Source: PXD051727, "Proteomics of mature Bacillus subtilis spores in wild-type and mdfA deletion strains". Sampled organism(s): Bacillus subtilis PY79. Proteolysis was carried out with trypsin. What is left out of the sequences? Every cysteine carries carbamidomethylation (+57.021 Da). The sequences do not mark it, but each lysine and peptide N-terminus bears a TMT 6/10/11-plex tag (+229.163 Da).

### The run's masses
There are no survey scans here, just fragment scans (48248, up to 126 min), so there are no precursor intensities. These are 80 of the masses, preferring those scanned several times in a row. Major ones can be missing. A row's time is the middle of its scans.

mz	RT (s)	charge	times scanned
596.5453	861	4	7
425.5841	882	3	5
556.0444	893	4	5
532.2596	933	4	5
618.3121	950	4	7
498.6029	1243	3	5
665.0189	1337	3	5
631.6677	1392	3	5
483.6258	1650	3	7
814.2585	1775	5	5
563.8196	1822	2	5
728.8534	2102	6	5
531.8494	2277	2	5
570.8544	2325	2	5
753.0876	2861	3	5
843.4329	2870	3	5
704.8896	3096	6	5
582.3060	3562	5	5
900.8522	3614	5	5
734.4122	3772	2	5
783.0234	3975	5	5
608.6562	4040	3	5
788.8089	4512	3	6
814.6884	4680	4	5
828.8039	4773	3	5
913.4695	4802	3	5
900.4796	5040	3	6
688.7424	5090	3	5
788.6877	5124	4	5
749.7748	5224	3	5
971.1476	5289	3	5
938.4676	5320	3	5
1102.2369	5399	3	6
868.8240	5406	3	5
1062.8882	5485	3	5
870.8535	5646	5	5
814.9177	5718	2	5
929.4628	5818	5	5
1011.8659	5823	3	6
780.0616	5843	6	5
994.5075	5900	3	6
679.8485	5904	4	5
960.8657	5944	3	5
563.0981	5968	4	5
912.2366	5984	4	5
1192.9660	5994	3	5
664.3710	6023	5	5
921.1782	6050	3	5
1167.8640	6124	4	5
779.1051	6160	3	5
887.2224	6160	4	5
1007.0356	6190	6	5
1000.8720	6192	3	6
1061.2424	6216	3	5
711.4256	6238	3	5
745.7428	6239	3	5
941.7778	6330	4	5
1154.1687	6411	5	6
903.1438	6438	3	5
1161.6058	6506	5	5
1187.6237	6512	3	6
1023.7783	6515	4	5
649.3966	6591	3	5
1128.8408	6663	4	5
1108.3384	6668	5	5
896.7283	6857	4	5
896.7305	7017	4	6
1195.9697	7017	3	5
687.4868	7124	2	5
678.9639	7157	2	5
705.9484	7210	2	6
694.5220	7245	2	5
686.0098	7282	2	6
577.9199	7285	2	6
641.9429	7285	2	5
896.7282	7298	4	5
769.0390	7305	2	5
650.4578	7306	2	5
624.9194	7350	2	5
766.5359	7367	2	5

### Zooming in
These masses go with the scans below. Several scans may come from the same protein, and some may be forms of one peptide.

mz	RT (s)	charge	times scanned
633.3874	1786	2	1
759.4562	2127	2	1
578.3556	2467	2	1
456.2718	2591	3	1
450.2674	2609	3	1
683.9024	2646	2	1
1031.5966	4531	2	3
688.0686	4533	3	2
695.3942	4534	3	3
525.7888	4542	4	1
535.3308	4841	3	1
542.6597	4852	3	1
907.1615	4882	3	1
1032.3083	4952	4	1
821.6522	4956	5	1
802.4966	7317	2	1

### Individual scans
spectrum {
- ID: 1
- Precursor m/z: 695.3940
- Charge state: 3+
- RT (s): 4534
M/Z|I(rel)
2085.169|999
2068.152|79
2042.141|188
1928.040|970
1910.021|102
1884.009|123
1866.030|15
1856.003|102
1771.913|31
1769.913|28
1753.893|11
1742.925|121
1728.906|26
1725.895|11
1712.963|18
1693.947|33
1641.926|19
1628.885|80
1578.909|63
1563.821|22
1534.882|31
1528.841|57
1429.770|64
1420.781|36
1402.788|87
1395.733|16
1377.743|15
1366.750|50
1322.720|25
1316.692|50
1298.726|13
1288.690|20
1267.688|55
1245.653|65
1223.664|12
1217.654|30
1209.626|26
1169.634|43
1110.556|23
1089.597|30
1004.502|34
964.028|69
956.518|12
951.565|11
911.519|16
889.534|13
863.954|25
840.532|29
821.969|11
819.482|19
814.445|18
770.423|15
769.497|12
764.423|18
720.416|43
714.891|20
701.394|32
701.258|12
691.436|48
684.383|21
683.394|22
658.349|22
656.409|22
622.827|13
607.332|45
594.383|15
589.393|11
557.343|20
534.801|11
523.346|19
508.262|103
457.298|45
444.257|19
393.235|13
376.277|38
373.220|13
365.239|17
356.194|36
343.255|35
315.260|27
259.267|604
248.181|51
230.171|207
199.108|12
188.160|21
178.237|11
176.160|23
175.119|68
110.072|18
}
ID: no peptide assigned

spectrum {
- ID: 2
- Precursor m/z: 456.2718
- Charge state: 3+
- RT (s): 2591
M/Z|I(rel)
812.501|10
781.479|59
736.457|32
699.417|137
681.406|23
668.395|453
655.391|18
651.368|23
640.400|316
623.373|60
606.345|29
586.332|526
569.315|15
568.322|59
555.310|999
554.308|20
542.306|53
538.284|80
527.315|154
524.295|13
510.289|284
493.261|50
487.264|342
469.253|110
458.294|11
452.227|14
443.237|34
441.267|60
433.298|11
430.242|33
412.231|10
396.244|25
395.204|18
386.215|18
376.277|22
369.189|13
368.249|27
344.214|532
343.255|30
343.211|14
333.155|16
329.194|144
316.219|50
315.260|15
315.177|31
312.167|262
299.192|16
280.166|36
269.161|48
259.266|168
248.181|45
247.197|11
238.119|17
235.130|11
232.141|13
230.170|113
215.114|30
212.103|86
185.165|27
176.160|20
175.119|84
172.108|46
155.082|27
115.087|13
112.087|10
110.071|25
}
ID: NPNIIVGTPGR
Certainty: high, 99%
Fragment matches: b3 at 555.310; b1 at 344.214; y6 at 586.332; b4 at 668.395; y5 at 487.264; a4 at 640.400; y3-NH3 at 312.167; a3 at 527.315; y3 at 329.194; y7 at 699.417; tag ion at 230.170; y5-H2O at 469.253; int. PN at 212.103; y1 at 175.119; b3-NH3 at 538.284; b2 at 441.267; y6-H2O at 568.322; b5 at 781.479; a1 at 316.219; y4 at 430.242; y2-NH3 at 215.114; int. PG at 155.082; y7-H2O at 681.406; b4-NH3 at 651.368; y2 at 232.141; y5-H2O²⁺ at 235.130; R-NH3 immonium at 112.087; y8 at 812.501; y4-H2O at 412.231

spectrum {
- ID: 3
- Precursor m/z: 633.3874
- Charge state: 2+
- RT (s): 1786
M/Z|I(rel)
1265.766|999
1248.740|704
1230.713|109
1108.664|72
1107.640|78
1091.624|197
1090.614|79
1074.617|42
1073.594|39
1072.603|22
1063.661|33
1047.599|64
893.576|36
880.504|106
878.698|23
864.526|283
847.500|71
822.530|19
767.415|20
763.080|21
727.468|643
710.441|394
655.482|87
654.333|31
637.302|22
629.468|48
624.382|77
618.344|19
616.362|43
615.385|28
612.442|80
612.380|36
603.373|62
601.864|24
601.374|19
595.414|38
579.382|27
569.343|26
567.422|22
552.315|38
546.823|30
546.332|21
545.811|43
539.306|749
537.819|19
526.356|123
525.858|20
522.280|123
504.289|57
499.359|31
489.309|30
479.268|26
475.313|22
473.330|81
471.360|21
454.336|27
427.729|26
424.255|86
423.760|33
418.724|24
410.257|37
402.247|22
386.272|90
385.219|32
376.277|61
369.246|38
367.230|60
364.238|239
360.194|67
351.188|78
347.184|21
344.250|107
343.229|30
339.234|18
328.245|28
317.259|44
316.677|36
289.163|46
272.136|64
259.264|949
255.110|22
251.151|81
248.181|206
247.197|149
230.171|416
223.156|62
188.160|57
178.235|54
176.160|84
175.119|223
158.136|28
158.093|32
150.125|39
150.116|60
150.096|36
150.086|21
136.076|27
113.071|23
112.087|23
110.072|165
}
ID: RLLDHINR
Certainty: high, 99%
Fragment matches: p at 1265.766; y4 at 539.306; b4 at 727.468; tag ion at 230.171; b4-NH3 at 710.441; b5 at 864.526; b4²⁺ at 364.238; y1 at 175.119; H immonium at 110.072; y4-NH3 at 522.280; y7 at 880.504; b1 at 386.272; b5-NH3²⁺ at 424.255; b3 at 612.442; p-H2O²⁺ at 624.382; b5-NH3 at 847.500; y2-NH3 at 272.136; y2 at 289.163; b3-NH3 at 595.414; b5-H2O²⁺ at 423.760; y3-NH3 at 385.219; y1-NH3 at 158.093; b2 at 499.359; y5 at 654.333; b6²⁺ at 489.309; R-NH3 immonium at 112.087; y3 at 402.247; y5-NH3 at 637.302; a2 at 471.360; b7²⁺ at 546.332; y6 at 767.415; b7-NH3²⁺ at 537.819

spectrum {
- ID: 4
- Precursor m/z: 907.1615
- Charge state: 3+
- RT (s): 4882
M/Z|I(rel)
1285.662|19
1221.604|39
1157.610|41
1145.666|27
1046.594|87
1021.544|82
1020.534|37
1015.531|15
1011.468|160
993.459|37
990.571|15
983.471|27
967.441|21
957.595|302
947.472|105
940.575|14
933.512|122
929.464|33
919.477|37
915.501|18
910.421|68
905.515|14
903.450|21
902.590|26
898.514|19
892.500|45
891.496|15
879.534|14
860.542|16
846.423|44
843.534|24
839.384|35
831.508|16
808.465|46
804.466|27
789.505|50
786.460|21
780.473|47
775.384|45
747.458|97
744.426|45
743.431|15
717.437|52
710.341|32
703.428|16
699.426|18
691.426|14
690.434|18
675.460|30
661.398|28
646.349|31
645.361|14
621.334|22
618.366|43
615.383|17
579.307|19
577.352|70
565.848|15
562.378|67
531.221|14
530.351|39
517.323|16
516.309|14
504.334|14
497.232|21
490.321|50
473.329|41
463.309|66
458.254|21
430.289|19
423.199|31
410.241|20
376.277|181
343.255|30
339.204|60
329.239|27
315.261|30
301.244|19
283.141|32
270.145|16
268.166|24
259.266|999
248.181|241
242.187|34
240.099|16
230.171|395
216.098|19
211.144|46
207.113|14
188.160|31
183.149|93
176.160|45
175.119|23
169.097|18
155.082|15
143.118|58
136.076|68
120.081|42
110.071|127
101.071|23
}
ID: M(ox)GFEEATPIQAQTIPLGLSNK
Certainty: high, 99%
Fragment matches: tag ion at 230.171; y7 at 957.595; y1 at 376.277; b7 at 1011.468; b7-CH4SO at 947.472; y5 at 747.458; y3 at 577.352; b6 at 910.421; int. PIQ at 339.204; y2 at 490.321; b5-CH4SO at 775.384; b6-CH4SO at 846.423; F immonium at 120.081; b9-CH4SO at 1157.610; b9 at 1221.604; b7-H2O at 993.459; b5 at 839.384; b4 at 710.341; a7 at 983.471; int. PLG at 268.166; Q immonium at 101.071; int. PIQA at 410.241; b10-CH4SO at 1285.662; y4 at 690.434; y6 at 860.542; int. ATP at 270.145; y7-NH3 at 940.575

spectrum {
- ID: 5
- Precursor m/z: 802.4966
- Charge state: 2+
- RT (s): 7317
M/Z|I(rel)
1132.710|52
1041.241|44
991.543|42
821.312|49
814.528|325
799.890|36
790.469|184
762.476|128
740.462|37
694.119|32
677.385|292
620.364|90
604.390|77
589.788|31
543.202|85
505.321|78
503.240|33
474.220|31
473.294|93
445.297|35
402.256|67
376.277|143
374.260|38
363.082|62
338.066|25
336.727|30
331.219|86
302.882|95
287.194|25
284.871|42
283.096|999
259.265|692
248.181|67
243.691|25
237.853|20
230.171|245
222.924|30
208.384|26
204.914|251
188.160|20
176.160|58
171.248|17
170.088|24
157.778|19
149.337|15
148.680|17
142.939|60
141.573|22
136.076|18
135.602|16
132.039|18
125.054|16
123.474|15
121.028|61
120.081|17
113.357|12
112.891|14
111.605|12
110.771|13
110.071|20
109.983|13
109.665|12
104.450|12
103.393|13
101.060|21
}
ID: TAAFGIPLVEK
Certainty: high, 99%
Fragment matches: y5 at 814.528; b5 at 677.385; tag ion at 230.171; b6 at 790.469; y1 at 376.277; a6 at 762.476; b3 at 473.294; b4 at 620.364; b1 at 331.219; y2 at 505.321; y3 at 604.390; b2 at 402.256; a2 at 374.260; a3 at 445.297; F immonium at 120.081

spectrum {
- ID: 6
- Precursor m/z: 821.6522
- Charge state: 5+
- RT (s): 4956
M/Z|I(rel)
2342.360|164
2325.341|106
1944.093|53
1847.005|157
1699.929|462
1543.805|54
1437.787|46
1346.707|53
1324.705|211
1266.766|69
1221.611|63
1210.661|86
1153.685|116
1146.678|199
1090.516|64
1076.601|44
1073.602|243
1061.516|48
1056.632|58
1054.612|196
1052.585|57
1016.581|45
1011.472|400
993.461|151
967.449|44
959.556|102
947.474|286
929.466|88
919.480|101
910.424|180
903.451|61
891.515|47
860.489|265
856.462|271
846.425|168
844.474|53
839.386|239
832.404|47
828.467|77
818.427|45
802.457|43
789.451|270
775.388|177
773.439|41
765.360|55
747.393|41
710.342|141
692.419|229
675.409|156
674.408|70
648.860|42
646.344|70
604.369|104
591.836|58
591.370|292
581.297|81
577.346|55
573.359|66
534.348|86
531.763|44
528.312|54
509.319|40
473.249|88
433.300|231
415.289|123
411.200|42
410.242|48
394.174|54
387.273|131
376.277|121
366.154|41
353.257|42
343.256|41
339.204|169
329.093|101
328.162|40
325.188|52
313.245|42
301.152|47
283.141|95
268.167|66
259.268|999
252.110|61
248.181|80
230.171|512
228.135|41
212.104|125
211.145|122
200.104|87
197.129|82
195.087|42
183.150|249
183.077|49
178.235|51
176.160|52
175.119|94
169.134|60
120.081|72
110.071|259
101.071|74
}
Relative to scan 4, the neutral mass is about 1384.76 Da heavier. The peaks in common include that scan's b4, b5, b6, b7, b9 and y1. Moved by the same mass: that scan's y7 to 2342.360 (y19 here).
ID: M(ox)GFEEATPIQAQTIPLGLSNKDVIGQAQTGTGK
Certainty: fairly high, 90%
Fragment matches: tag ion at 230.171; b7 at 1011.472; y4 at 591.370; b7-CH4SO at 947.474; b5 at 839.386; y2 at 433.300; y5 at 692.419; b6 at 910.424; b5-CH4SO at 775.388; int. PIQ at 339.204; b6-CH4SO at 846.425; y19 at 2342.360; b7-H2O at 993.461; b4 at 710.342; y2-H2O at 415.289; y1 at 376.277; y19-NH3 at 2325.341; int. AQT-H2O at 283.141; y3 at 534.348; b3 at 581.297; Q immonium at 101.071; F immonium at 120.081; b4-CH4SO at 646.344; y5-H2O at 674.408; int. PLG at 268.167; y4-H2O at 573.359; b8-H2O at 1090.516; b9 at 1221.611; y15-H2O at 1944.093; int. PIQA at 410.242; y7 at 891.515; int. AQT at 301.152; y9 at 1076.601; int. QAQ at 328.162
Apparently also in the isolation window: IGFGANAVGGHNLFPNLNDETGKDLVR, 4+, precursor 821.70. Ions: y1 at 175.119; y3 at 387.273; b4 at 604.369; b5 at 675.409; b6 at 789.451; b7 at 860.489; b8 at 959.556; b9 at 1016.581; b10 at 1073.602; y8 at 1146.678; b11 at 1210.661; b12 at 1324.705; b13 at 1437.787; y13 at 1699.929; y14 at 1847.005

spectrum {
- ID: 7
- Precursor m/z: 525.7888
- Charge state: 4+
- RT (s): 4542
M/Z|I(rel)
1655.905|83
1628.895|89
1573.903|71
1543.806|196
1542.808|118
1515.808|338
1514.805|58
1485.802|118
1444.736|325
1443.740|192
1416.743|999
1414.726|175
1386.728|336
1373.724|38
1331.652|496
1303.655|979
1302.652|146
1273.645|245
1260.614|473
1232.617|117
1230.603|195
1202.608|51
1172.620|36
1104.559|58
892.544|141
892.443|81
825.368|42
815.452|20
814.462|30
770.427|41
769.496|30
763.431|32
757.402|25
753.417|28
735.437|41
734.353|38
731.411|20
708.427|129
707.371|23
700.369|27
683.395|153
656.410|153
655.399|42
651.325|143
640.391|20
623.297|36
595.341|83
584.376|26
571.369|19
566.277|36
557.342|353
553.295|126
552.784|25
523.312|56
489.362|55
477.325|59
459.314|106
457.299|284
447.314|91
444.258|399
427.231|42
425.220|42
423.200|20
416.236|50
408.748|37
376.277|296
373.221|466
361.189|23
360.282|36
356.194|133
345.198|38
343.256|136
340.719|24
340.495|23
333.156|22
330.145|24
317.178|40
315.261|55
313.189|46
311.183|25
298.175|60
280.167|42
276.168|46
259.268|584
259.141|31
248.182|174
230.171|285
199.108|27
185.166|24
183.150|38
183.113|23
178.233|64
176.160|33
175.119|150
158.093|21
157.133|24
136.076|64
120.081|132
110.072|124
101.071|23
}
ID: none found

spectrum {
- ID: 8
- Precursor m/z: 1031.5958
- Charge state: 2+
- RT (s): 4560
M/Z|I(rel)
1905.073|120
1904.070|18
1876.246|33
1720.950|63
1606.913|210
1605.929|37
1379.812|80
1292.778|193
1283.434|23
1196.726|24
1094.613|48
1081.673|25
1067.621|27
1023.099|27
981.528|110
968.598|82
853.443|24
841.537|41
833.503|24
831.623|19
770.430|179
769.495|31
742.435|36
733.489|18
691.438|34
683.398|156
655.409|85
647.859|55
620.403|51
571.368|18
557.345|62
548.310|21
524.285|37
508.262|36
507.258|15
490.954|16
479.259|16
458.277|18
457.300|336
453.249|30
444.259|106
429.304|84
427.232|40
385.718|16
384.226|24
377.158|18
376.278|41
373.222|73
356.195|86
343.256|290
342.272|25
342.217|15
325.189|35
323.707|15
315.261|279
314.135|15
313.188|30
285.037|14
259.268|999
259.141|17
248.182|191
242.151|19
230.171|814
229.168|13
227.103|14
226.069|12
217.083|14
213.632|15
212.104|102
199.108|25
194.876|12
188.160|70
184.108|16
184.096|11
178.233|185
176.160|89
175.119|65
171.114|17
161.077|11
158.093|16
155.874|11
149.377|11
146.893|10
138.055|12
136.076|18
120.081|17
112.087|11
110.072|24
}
ID: INPESPNIQAIVIAPTR
Certainty: high, 99%
Fragment matches: tag ion at 230.171; b2 at 457.300; b1 at 343.256; a1 at 315.261; y12 at 1292.778; b5 at 770.430; b4 at 683.398; b7 at 981.528; y4 at 444.259; y3-NH3 at 356.195; a2 at 429.304; y9 at 968.598; y13 at 1379.812; y3 at 373.222; y1 at 175.119; y5 at 557.345; b8 at 1094.613; y4-NH3 at 427.232; int. PNIQA at 524.285; a5 at 742.435; int. PNI at 325.189; y7 at 769.495; int. PNIQ at 453.249; int. IQA at 313.188; p-NH3²⁺ at 1023.099; y10 at 1081.673; y2-NH3 at 259.141; y1-NH3 at 158.093; int. PES at 314.135; R-NH3 immonium at 112.087

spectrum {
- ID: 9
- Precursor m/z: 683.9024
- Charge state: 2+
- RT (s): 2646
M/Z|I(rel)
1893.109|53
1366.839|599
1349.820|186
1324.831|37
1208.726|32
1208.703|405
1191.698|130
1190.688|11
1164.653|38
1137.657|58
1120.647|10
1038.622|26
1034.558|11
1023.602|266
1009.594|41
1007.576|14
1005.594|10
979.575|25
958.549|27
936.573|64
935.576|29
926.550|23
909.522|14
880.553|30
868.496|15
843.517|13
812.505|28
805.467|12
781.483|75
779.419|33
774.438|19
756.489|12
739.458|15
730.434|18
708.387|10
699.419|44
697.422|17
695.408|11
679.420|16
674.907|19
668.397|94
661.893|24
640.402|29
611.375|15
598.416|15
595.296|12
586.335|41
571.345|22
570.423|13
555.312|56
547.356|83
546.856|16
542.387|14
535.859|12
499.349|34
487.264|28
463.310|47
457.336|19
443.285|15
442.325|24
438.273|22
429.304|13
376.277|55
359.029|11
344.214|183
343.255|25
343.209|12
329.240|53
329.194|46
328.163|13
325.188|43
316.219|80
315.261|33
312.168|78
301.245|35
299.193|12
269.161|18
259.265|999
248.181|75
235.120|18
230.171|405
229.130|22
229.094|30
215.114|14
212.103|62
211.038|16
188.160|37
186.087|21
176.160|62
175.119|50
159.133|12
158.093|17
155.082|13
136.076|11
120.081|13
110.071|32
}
The same neutral mass as scan 2, at another charge. The peaks in common include that scan's b4, b5, y1, y3, y5, y6, y7 and y8.
ID: NPNIIVGTPGR
Certainty: high, 99%
Fragment matches: tag ion at 230.171; y10 at 1023.602; b1 at 344.214; b4 at 668.397; a1 at 316.219; y3-NH3 at 312.168; b5 at 781.483; b3 at 555.312; y1 at 175.119; y3 at 329.194; y7 at 699.419; int. PNI at 325.188; y6 at 586.335; b6 at 880.553; a4 at 640.402; y8 at 812.505; y5 at 487.264; b8 at 1038.622; y9 at 926.550; int. PNII at 438.273; p-H2O²⁺ at 674.907; y1-NH3 at 158.093; y9-NH3 at 909.522; y2-NH3 at 215.114; y10-H2O at 1005.594

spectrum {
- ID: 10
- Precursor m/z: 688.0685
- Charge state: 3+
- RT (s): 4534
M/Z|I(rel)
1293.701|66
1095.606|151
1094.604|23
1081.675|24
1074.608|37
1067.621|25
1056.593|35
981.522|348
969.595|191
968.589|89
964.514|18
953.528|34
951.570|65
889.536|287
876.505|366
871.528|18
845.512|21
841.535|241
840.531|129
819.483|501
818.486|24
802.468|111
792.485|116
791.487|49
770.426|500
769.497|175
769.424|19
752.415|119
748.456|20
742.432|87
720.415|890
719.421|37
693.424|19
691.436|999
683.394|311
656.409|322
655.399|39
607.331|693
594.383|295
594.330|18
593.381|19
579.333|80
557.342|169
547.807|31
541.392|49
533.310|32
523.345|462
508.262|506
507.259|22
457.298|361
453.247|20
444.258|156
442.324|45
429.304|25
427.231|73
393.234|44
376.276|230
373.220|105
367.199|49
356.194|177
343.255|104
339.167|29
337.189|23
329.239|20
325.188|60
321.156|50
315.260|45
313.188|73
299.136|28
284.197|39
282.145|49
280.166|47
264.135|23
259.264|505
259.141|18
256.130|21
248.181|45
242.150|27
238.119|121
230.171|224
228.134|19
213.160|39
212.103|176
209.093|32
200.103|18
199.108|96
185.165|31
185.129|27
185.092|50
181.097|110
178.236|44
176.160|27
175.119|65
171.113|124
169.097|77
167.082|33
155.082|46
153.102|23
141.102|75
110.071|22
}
The same neutral mass as scan 8, at another charge and at about the same time. Shared peaks include scan 8's b8, y1, y3, y4, y5, y7, y9 and y10.
ID: INPESPNIQAIVIAPTR
Certainty: high, 99%
Fragment matches: b5 at 770.426; b2 at 457.298; b7 at 981.522; y6 at 656.409; b4 at 683.394; tag ion at 230.171; y3-NH3 at 356.194; y7 at 769.497; y5 at 557.342; y4 at 444.258; y8 at 840.531; b5-H2O at 752.415; y3 at 373.220; b1 at 343.255; y9 at 968.589; a5 at 742.432; y4-NH3 at 427.231; int. IQA at 313.188; b10 at 1293.701; y1 at 175.119; y9-NH3 at 951.570; int. PNI at 325.188; a1 at 315.260; a4 at 655.399; int. AIV at 284.197; a7 at 953.528; int. SPN at 299.136; a2 at 429.304; y10 at 1081.675; b8 at 1094.604; int. PNIQ at 453.247; y2-NH3 at 259.141

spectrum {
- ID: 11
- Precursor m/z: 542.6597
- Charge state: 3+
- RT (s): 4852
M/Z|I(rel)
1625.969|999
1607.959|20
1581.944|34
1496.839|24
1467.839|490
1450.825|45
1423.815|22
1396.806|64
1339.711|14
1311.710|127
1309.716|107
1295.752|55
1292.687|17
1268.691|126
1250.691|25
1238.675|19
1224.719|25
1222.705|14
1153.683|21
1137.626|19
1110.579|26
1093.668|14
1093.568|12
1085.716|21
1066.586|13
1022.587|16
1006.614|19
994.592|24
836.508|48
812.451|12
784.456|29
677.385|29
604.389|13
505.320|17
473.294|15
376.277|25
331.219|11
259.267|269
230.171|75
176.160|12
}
ID: unidentified

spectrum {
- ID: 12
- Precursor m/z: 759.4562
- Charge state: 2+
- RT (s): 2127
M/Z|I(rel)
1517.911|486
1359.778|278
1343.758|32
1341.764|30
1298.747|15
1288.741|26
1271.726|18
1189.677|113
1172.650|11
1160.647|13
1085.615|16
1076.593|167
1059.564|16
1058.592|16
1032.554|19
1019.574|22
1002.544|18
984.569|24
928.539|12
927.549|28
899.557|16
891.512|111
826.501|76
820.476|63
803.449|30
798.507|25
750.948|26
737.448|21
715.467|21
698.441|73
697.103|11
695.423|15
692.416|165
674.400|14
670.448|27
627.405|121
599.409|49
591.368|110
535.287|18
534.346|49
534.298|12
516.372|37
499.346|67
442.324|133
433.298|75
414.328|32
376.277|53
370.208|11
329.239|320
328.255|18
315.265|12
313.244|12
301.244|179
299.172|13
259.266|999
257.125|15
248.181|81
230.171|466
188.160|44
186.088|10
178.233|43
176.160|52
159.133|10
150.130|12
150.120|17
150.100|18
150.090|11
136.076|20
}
Compared with scan 6, this peptide measures about 2586.33 Da lighter. Recurring here: that scan's y1, y2, y3, y4, y5, y7 and y9.
ID: VIGQAQTGTGK
Certainty: high, 99%
Fragment matches: p at 1517.911; tag ion at 230.171; b1 at 329.239; a1 at 301.244; y9 at 1076.593; y5 at 692.416; b2 at 442.324; b4 at 627.405; y10 at 1189.677; y7 at 891.512; y4 at 591.368; b6 at 826.501; y2 at 433.298; b5 at 698.441; b3 at 499.346; y6 at 820.476; y1 at 376.277; y3 at 534.346; a4 at 599.409; a2 at 414.328; y6-NH3 at 803.449; b7 at 927.549; a5 at 670.448; p-NH3²⁺ at 750.948; a6 at 798.507; b8 at 984.569; y8 at 1019.574; y8-NH3 at 1002.544; b9 at 1085.615; y9-NH3 at 1059.564; a7 at 899.557; int. GQA at 257.125; y5-H2O at 674.400; int. IGQ at 299.172; y10-NH3 at 1172.650; int. IGQA at 370.208; int. GQ at 186.088

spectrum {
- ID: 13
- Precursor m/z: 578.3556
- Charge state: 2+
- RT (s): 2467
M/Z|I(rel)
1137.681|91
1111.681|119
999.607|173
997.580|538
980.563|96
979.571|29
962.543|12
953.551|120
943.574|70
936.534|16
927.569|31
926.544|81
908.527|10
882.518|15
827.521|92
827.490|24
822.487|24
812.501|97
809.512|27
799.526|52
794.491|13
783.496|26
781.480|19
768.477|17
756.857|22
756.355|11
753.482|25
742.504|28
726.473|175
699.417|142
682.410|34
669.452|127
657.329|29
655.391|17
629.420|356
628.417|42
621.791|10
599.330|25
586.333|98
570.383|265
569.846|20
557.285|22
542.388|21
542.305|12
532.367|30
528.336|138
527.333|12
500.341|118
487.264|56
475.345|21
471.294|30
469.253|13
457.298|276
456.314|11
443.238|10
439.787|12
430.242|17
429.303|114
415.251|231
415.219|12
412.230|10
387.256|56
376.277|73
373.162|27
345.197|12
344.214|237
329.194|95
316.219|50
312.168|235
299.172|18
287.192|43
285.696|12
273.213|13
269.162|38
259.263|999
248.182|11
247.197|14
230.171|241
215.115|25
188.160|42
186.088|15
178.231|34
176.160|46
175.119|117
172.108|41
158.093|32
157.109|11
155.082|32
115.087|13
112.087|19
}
Relative to scan 9, this peptide measures about 211.09 Da lighter. Recurring here: that scan's b1, y1, y3, y5, y6, y7 and y8. Moved by the same mass: that scan's b4 to 457.298 (b2 here), b5 to 570.383 (b3 here), b6 to 669.452 (b4 here), b8 to 827.521 (b6 here).
ID: NIIVGTPGR
Certainty: high, 99%
Fragment matches: b2 at 457.298; b3 at 570.383; tag ion at 230.171; b1 at 344.214; y3-NH3 at 312.168; b5 at 726.473; y7 at 699.417; b4 at 669.452; y1 at 175.119; a2 at 429.303; y6 at 586.333; y8 at 812.501; y3 at 329.194; b6 at 827.521; y5 at 487.264; a6 at 799.526; a1 at 316.219; y1-NH3 at 158.093; b6-H2O at 809.512; y2-NH3 at 215.115; a3 at 542.388; p-NH3²⁺ at 569.846; R-NH3 immonium at 112.087; y4 at 430.242; y8-H2O at 794.491; y5-H2O at 469.253; y1-H2O at 157.109; y4-H2O at 412.230

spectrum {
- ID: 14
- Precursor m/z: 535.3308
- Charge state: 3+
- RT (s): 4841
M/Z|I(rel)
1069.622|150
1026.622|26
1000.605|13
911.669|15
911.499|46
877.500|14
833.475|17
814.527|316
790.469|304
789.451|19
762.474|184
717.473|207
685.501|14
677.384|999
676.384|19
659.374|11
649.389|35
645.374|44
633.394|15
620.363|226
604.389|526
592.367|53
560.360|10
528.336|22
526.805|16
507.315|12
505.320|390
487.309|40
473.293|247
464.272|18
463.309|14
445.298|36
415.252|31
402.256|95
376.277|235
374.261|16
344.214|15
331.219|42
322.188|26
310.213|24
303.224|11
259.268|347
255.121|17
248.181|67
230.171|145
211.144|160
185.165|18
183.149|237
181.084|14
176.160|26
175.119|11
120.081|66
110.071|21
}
Same neutral mass as scan 5, in a different charge state, but 41 min earlier. The peaks in common include that scan's b3, b4, b5, b6, y1, y2, y3 and y5.
ID: TAAFGIPLVEK
Certainty: high, 99%
Fragment matches: b5 at 677.384; y3 at 604.389; y2 at 505.320; y5 at 814.527; b6 at 790.469; b3 at 473.293; int. IP-CO at 183.149; y1 at 376.277; b4 at 620.363; y4 at 717.473; a6 at 762.474; int. IP at 211.144; tag ion at 230.171; b2 at 402.256; F immonium at 120.081; a4 at 592.367; b1 at 331.219; y2-H2O at 487.309; a3 at 445.298; a5 at 649.389; int. PLV at 310.213; a2 at 374.261; b8 at 1000.605; a1 at 303.224; b5-H2O at 659.374

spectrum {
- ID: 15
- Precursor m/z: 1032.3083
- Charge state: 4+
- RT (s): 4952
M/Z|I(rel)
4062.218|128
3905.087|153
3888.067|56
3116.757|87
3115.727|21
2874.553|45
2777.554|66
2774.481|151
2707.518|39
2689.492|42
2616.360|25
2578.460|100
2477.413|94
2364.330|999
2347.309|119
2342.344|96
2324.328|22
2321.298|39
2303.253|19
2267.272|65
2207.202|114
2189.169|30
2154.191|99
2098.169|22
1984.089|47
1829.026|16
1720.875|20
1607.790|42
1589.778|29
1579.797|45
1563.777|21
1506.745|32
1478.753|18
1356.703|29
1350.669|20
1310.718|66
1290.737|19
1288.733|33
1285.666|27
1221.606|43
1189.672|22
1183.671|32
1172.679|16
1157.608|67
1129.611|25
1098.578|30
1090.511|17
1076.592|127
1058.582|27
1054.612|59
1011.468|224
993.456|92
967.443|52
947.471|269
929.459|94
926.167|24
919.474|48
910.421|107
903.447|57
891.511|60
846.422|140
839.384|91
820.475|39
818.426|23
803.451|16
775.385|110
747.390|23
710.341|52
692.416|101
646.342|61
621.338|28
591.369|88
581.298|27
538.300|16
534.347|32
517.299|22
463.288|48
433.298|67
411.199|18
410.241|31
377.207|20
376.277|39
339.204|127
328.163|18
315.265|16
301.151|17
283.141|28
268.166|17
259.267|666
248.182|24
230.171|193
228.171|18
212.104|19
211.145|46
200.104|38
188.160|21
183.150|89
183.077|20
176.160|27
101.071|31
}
Against scan 6, this peptide measures about 21.98 Da heavier. Recurring here: that scan's b9, y1, y2, y3, y4, y5, y7 and y9. Shifted by that mass: that scan's y19 to 2364.330.
ID: M(ox)GFEEATPIQAQTIPLGLSNKDVIGQAQTGTGK plus a sodium ion in place of a proton (+21.982 Da), site not determined
Certainty: fairly high, 90%
Fragment matches: y19 at 2364.330; b7-CH4SO at 947.471; b7 at 1011.468; tag ion at 230.171; b22-CH4SO at 2774.481; b6-CH4SO at 846.422; y9 at 1076.592; int. PIQ at 339.204; y19-NH3 at 2347.309; b5-CH4SO at 775.385; b6 at 910.421; y5 at 692.416; y21 at 2578.460; y17 at 2154.191; y20 at 2477.413; b7-H2O at 993.456; b5 at 839.384; int. PI-CO at 183.150; y4 at 591.369; y2 at 433.298; b9-CH4SO at 1157.608; y23 at 2777.554; y18 at 2267.272; b4-CH4SO at 646.342; y7 at 891.511; b4 at 710.341; y15 at 1984.089; int. PI at 211.145; b9 at 1221.606; y22-NH3 at 2689.492; y1 at 376.277; y6 at 820.475; int. QA at 200.104; y3 at 534.347; int. PIQA at 410.241; Q immonium at 101.071; b11-CH4SO at 1356.703; int. AQT-H2O at 283.141; y9-H2O at 1058.582; b3 at 581.298; b10-CH4SO at 1285.666; b3-CH4SO at 517.299; y10 at 1189.672; b1 at 377.207; int. QAQ at 328.163; b8-H2O at 1090.511; int. AQT at 301.151; int. PLG at 268.166; int. PIQAQ at 538.300; y6-NH3 at 803.451

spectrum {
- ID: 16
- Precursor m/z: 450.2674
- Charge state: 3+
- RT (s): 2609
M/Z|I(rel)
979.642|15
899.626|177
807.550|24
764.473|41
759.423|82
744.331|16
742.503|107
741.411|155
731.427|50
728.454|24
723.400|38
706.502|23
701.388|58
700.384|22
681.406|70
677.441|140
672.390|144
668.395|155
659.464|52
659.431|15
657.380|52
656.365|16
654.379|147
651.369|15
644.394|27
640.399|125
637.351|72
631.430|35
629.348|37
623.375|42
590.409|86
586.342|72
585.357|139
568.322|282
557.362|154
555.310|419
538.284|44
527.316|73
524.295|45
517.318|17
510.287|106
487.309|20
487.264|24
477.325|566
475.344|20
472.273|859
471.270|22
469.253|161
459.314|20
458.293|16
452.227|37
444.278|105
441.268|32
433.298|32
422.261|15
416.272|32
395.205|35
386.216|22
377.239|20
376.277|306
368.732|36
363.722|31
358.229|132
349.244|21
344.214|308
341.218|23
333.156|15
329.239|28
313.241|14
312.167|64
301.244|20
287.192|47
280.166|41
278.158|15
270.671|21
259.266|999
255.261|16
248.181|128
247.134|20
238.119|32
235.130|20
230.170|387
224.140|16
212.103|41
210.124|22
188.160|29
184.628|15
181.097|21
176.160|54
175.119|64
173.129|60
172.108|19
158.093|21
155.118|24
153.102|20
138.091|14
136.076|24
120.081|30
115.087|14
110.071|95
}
ID: unknown

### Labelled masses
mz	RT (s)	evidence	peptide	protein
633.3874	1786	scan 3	RLLDHINR	cshA
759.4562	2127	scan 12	VIGQAQTGTGK	cshA
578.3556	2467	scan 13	NIIVGTPGR	cshA
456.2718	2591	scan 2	NPNIIVGTPGR	cshA
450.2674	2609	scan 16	unknown	-
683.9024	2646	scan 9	NPNIIVGTPGR	cshA
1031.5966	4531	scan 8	INPESPNIQAIVIAPTR	cshA
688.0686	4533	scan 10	INPESPNIQAIVIAPTR	cshA
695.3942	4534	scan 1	unknown	-
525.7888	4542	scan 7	unknown	-
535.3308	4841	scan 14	TAAFGIPLVEK	cshA
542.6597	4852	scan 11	unknown	-
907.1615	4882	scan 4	M(ox)GFEEATPIQAQTIPLGLSNK	cshA
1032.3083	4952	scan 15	M(ox)GFEEATPIQAQTIPLGLSNKDVIGQAQTGTGK with a sodium ion in place of a proton (+21.982 Da); the site is not settled	cshA
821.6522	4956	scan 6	M(ox)GFEEATPIQAQTIPLGLSNKDVIGQAQTGTGK	cshA
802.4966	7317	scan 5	TAAFGIPLVEK	cshA

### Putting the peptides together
- Scans 2, 3, 4, 5, 6, 8, 9, 10, 12, 13, 14 and 15: 8 peptides of DEAD-box ATP-dependent RNA helicase CshA (cshA, P96614). These scans cover residues 21-81 and 121-138 of its 494 residues.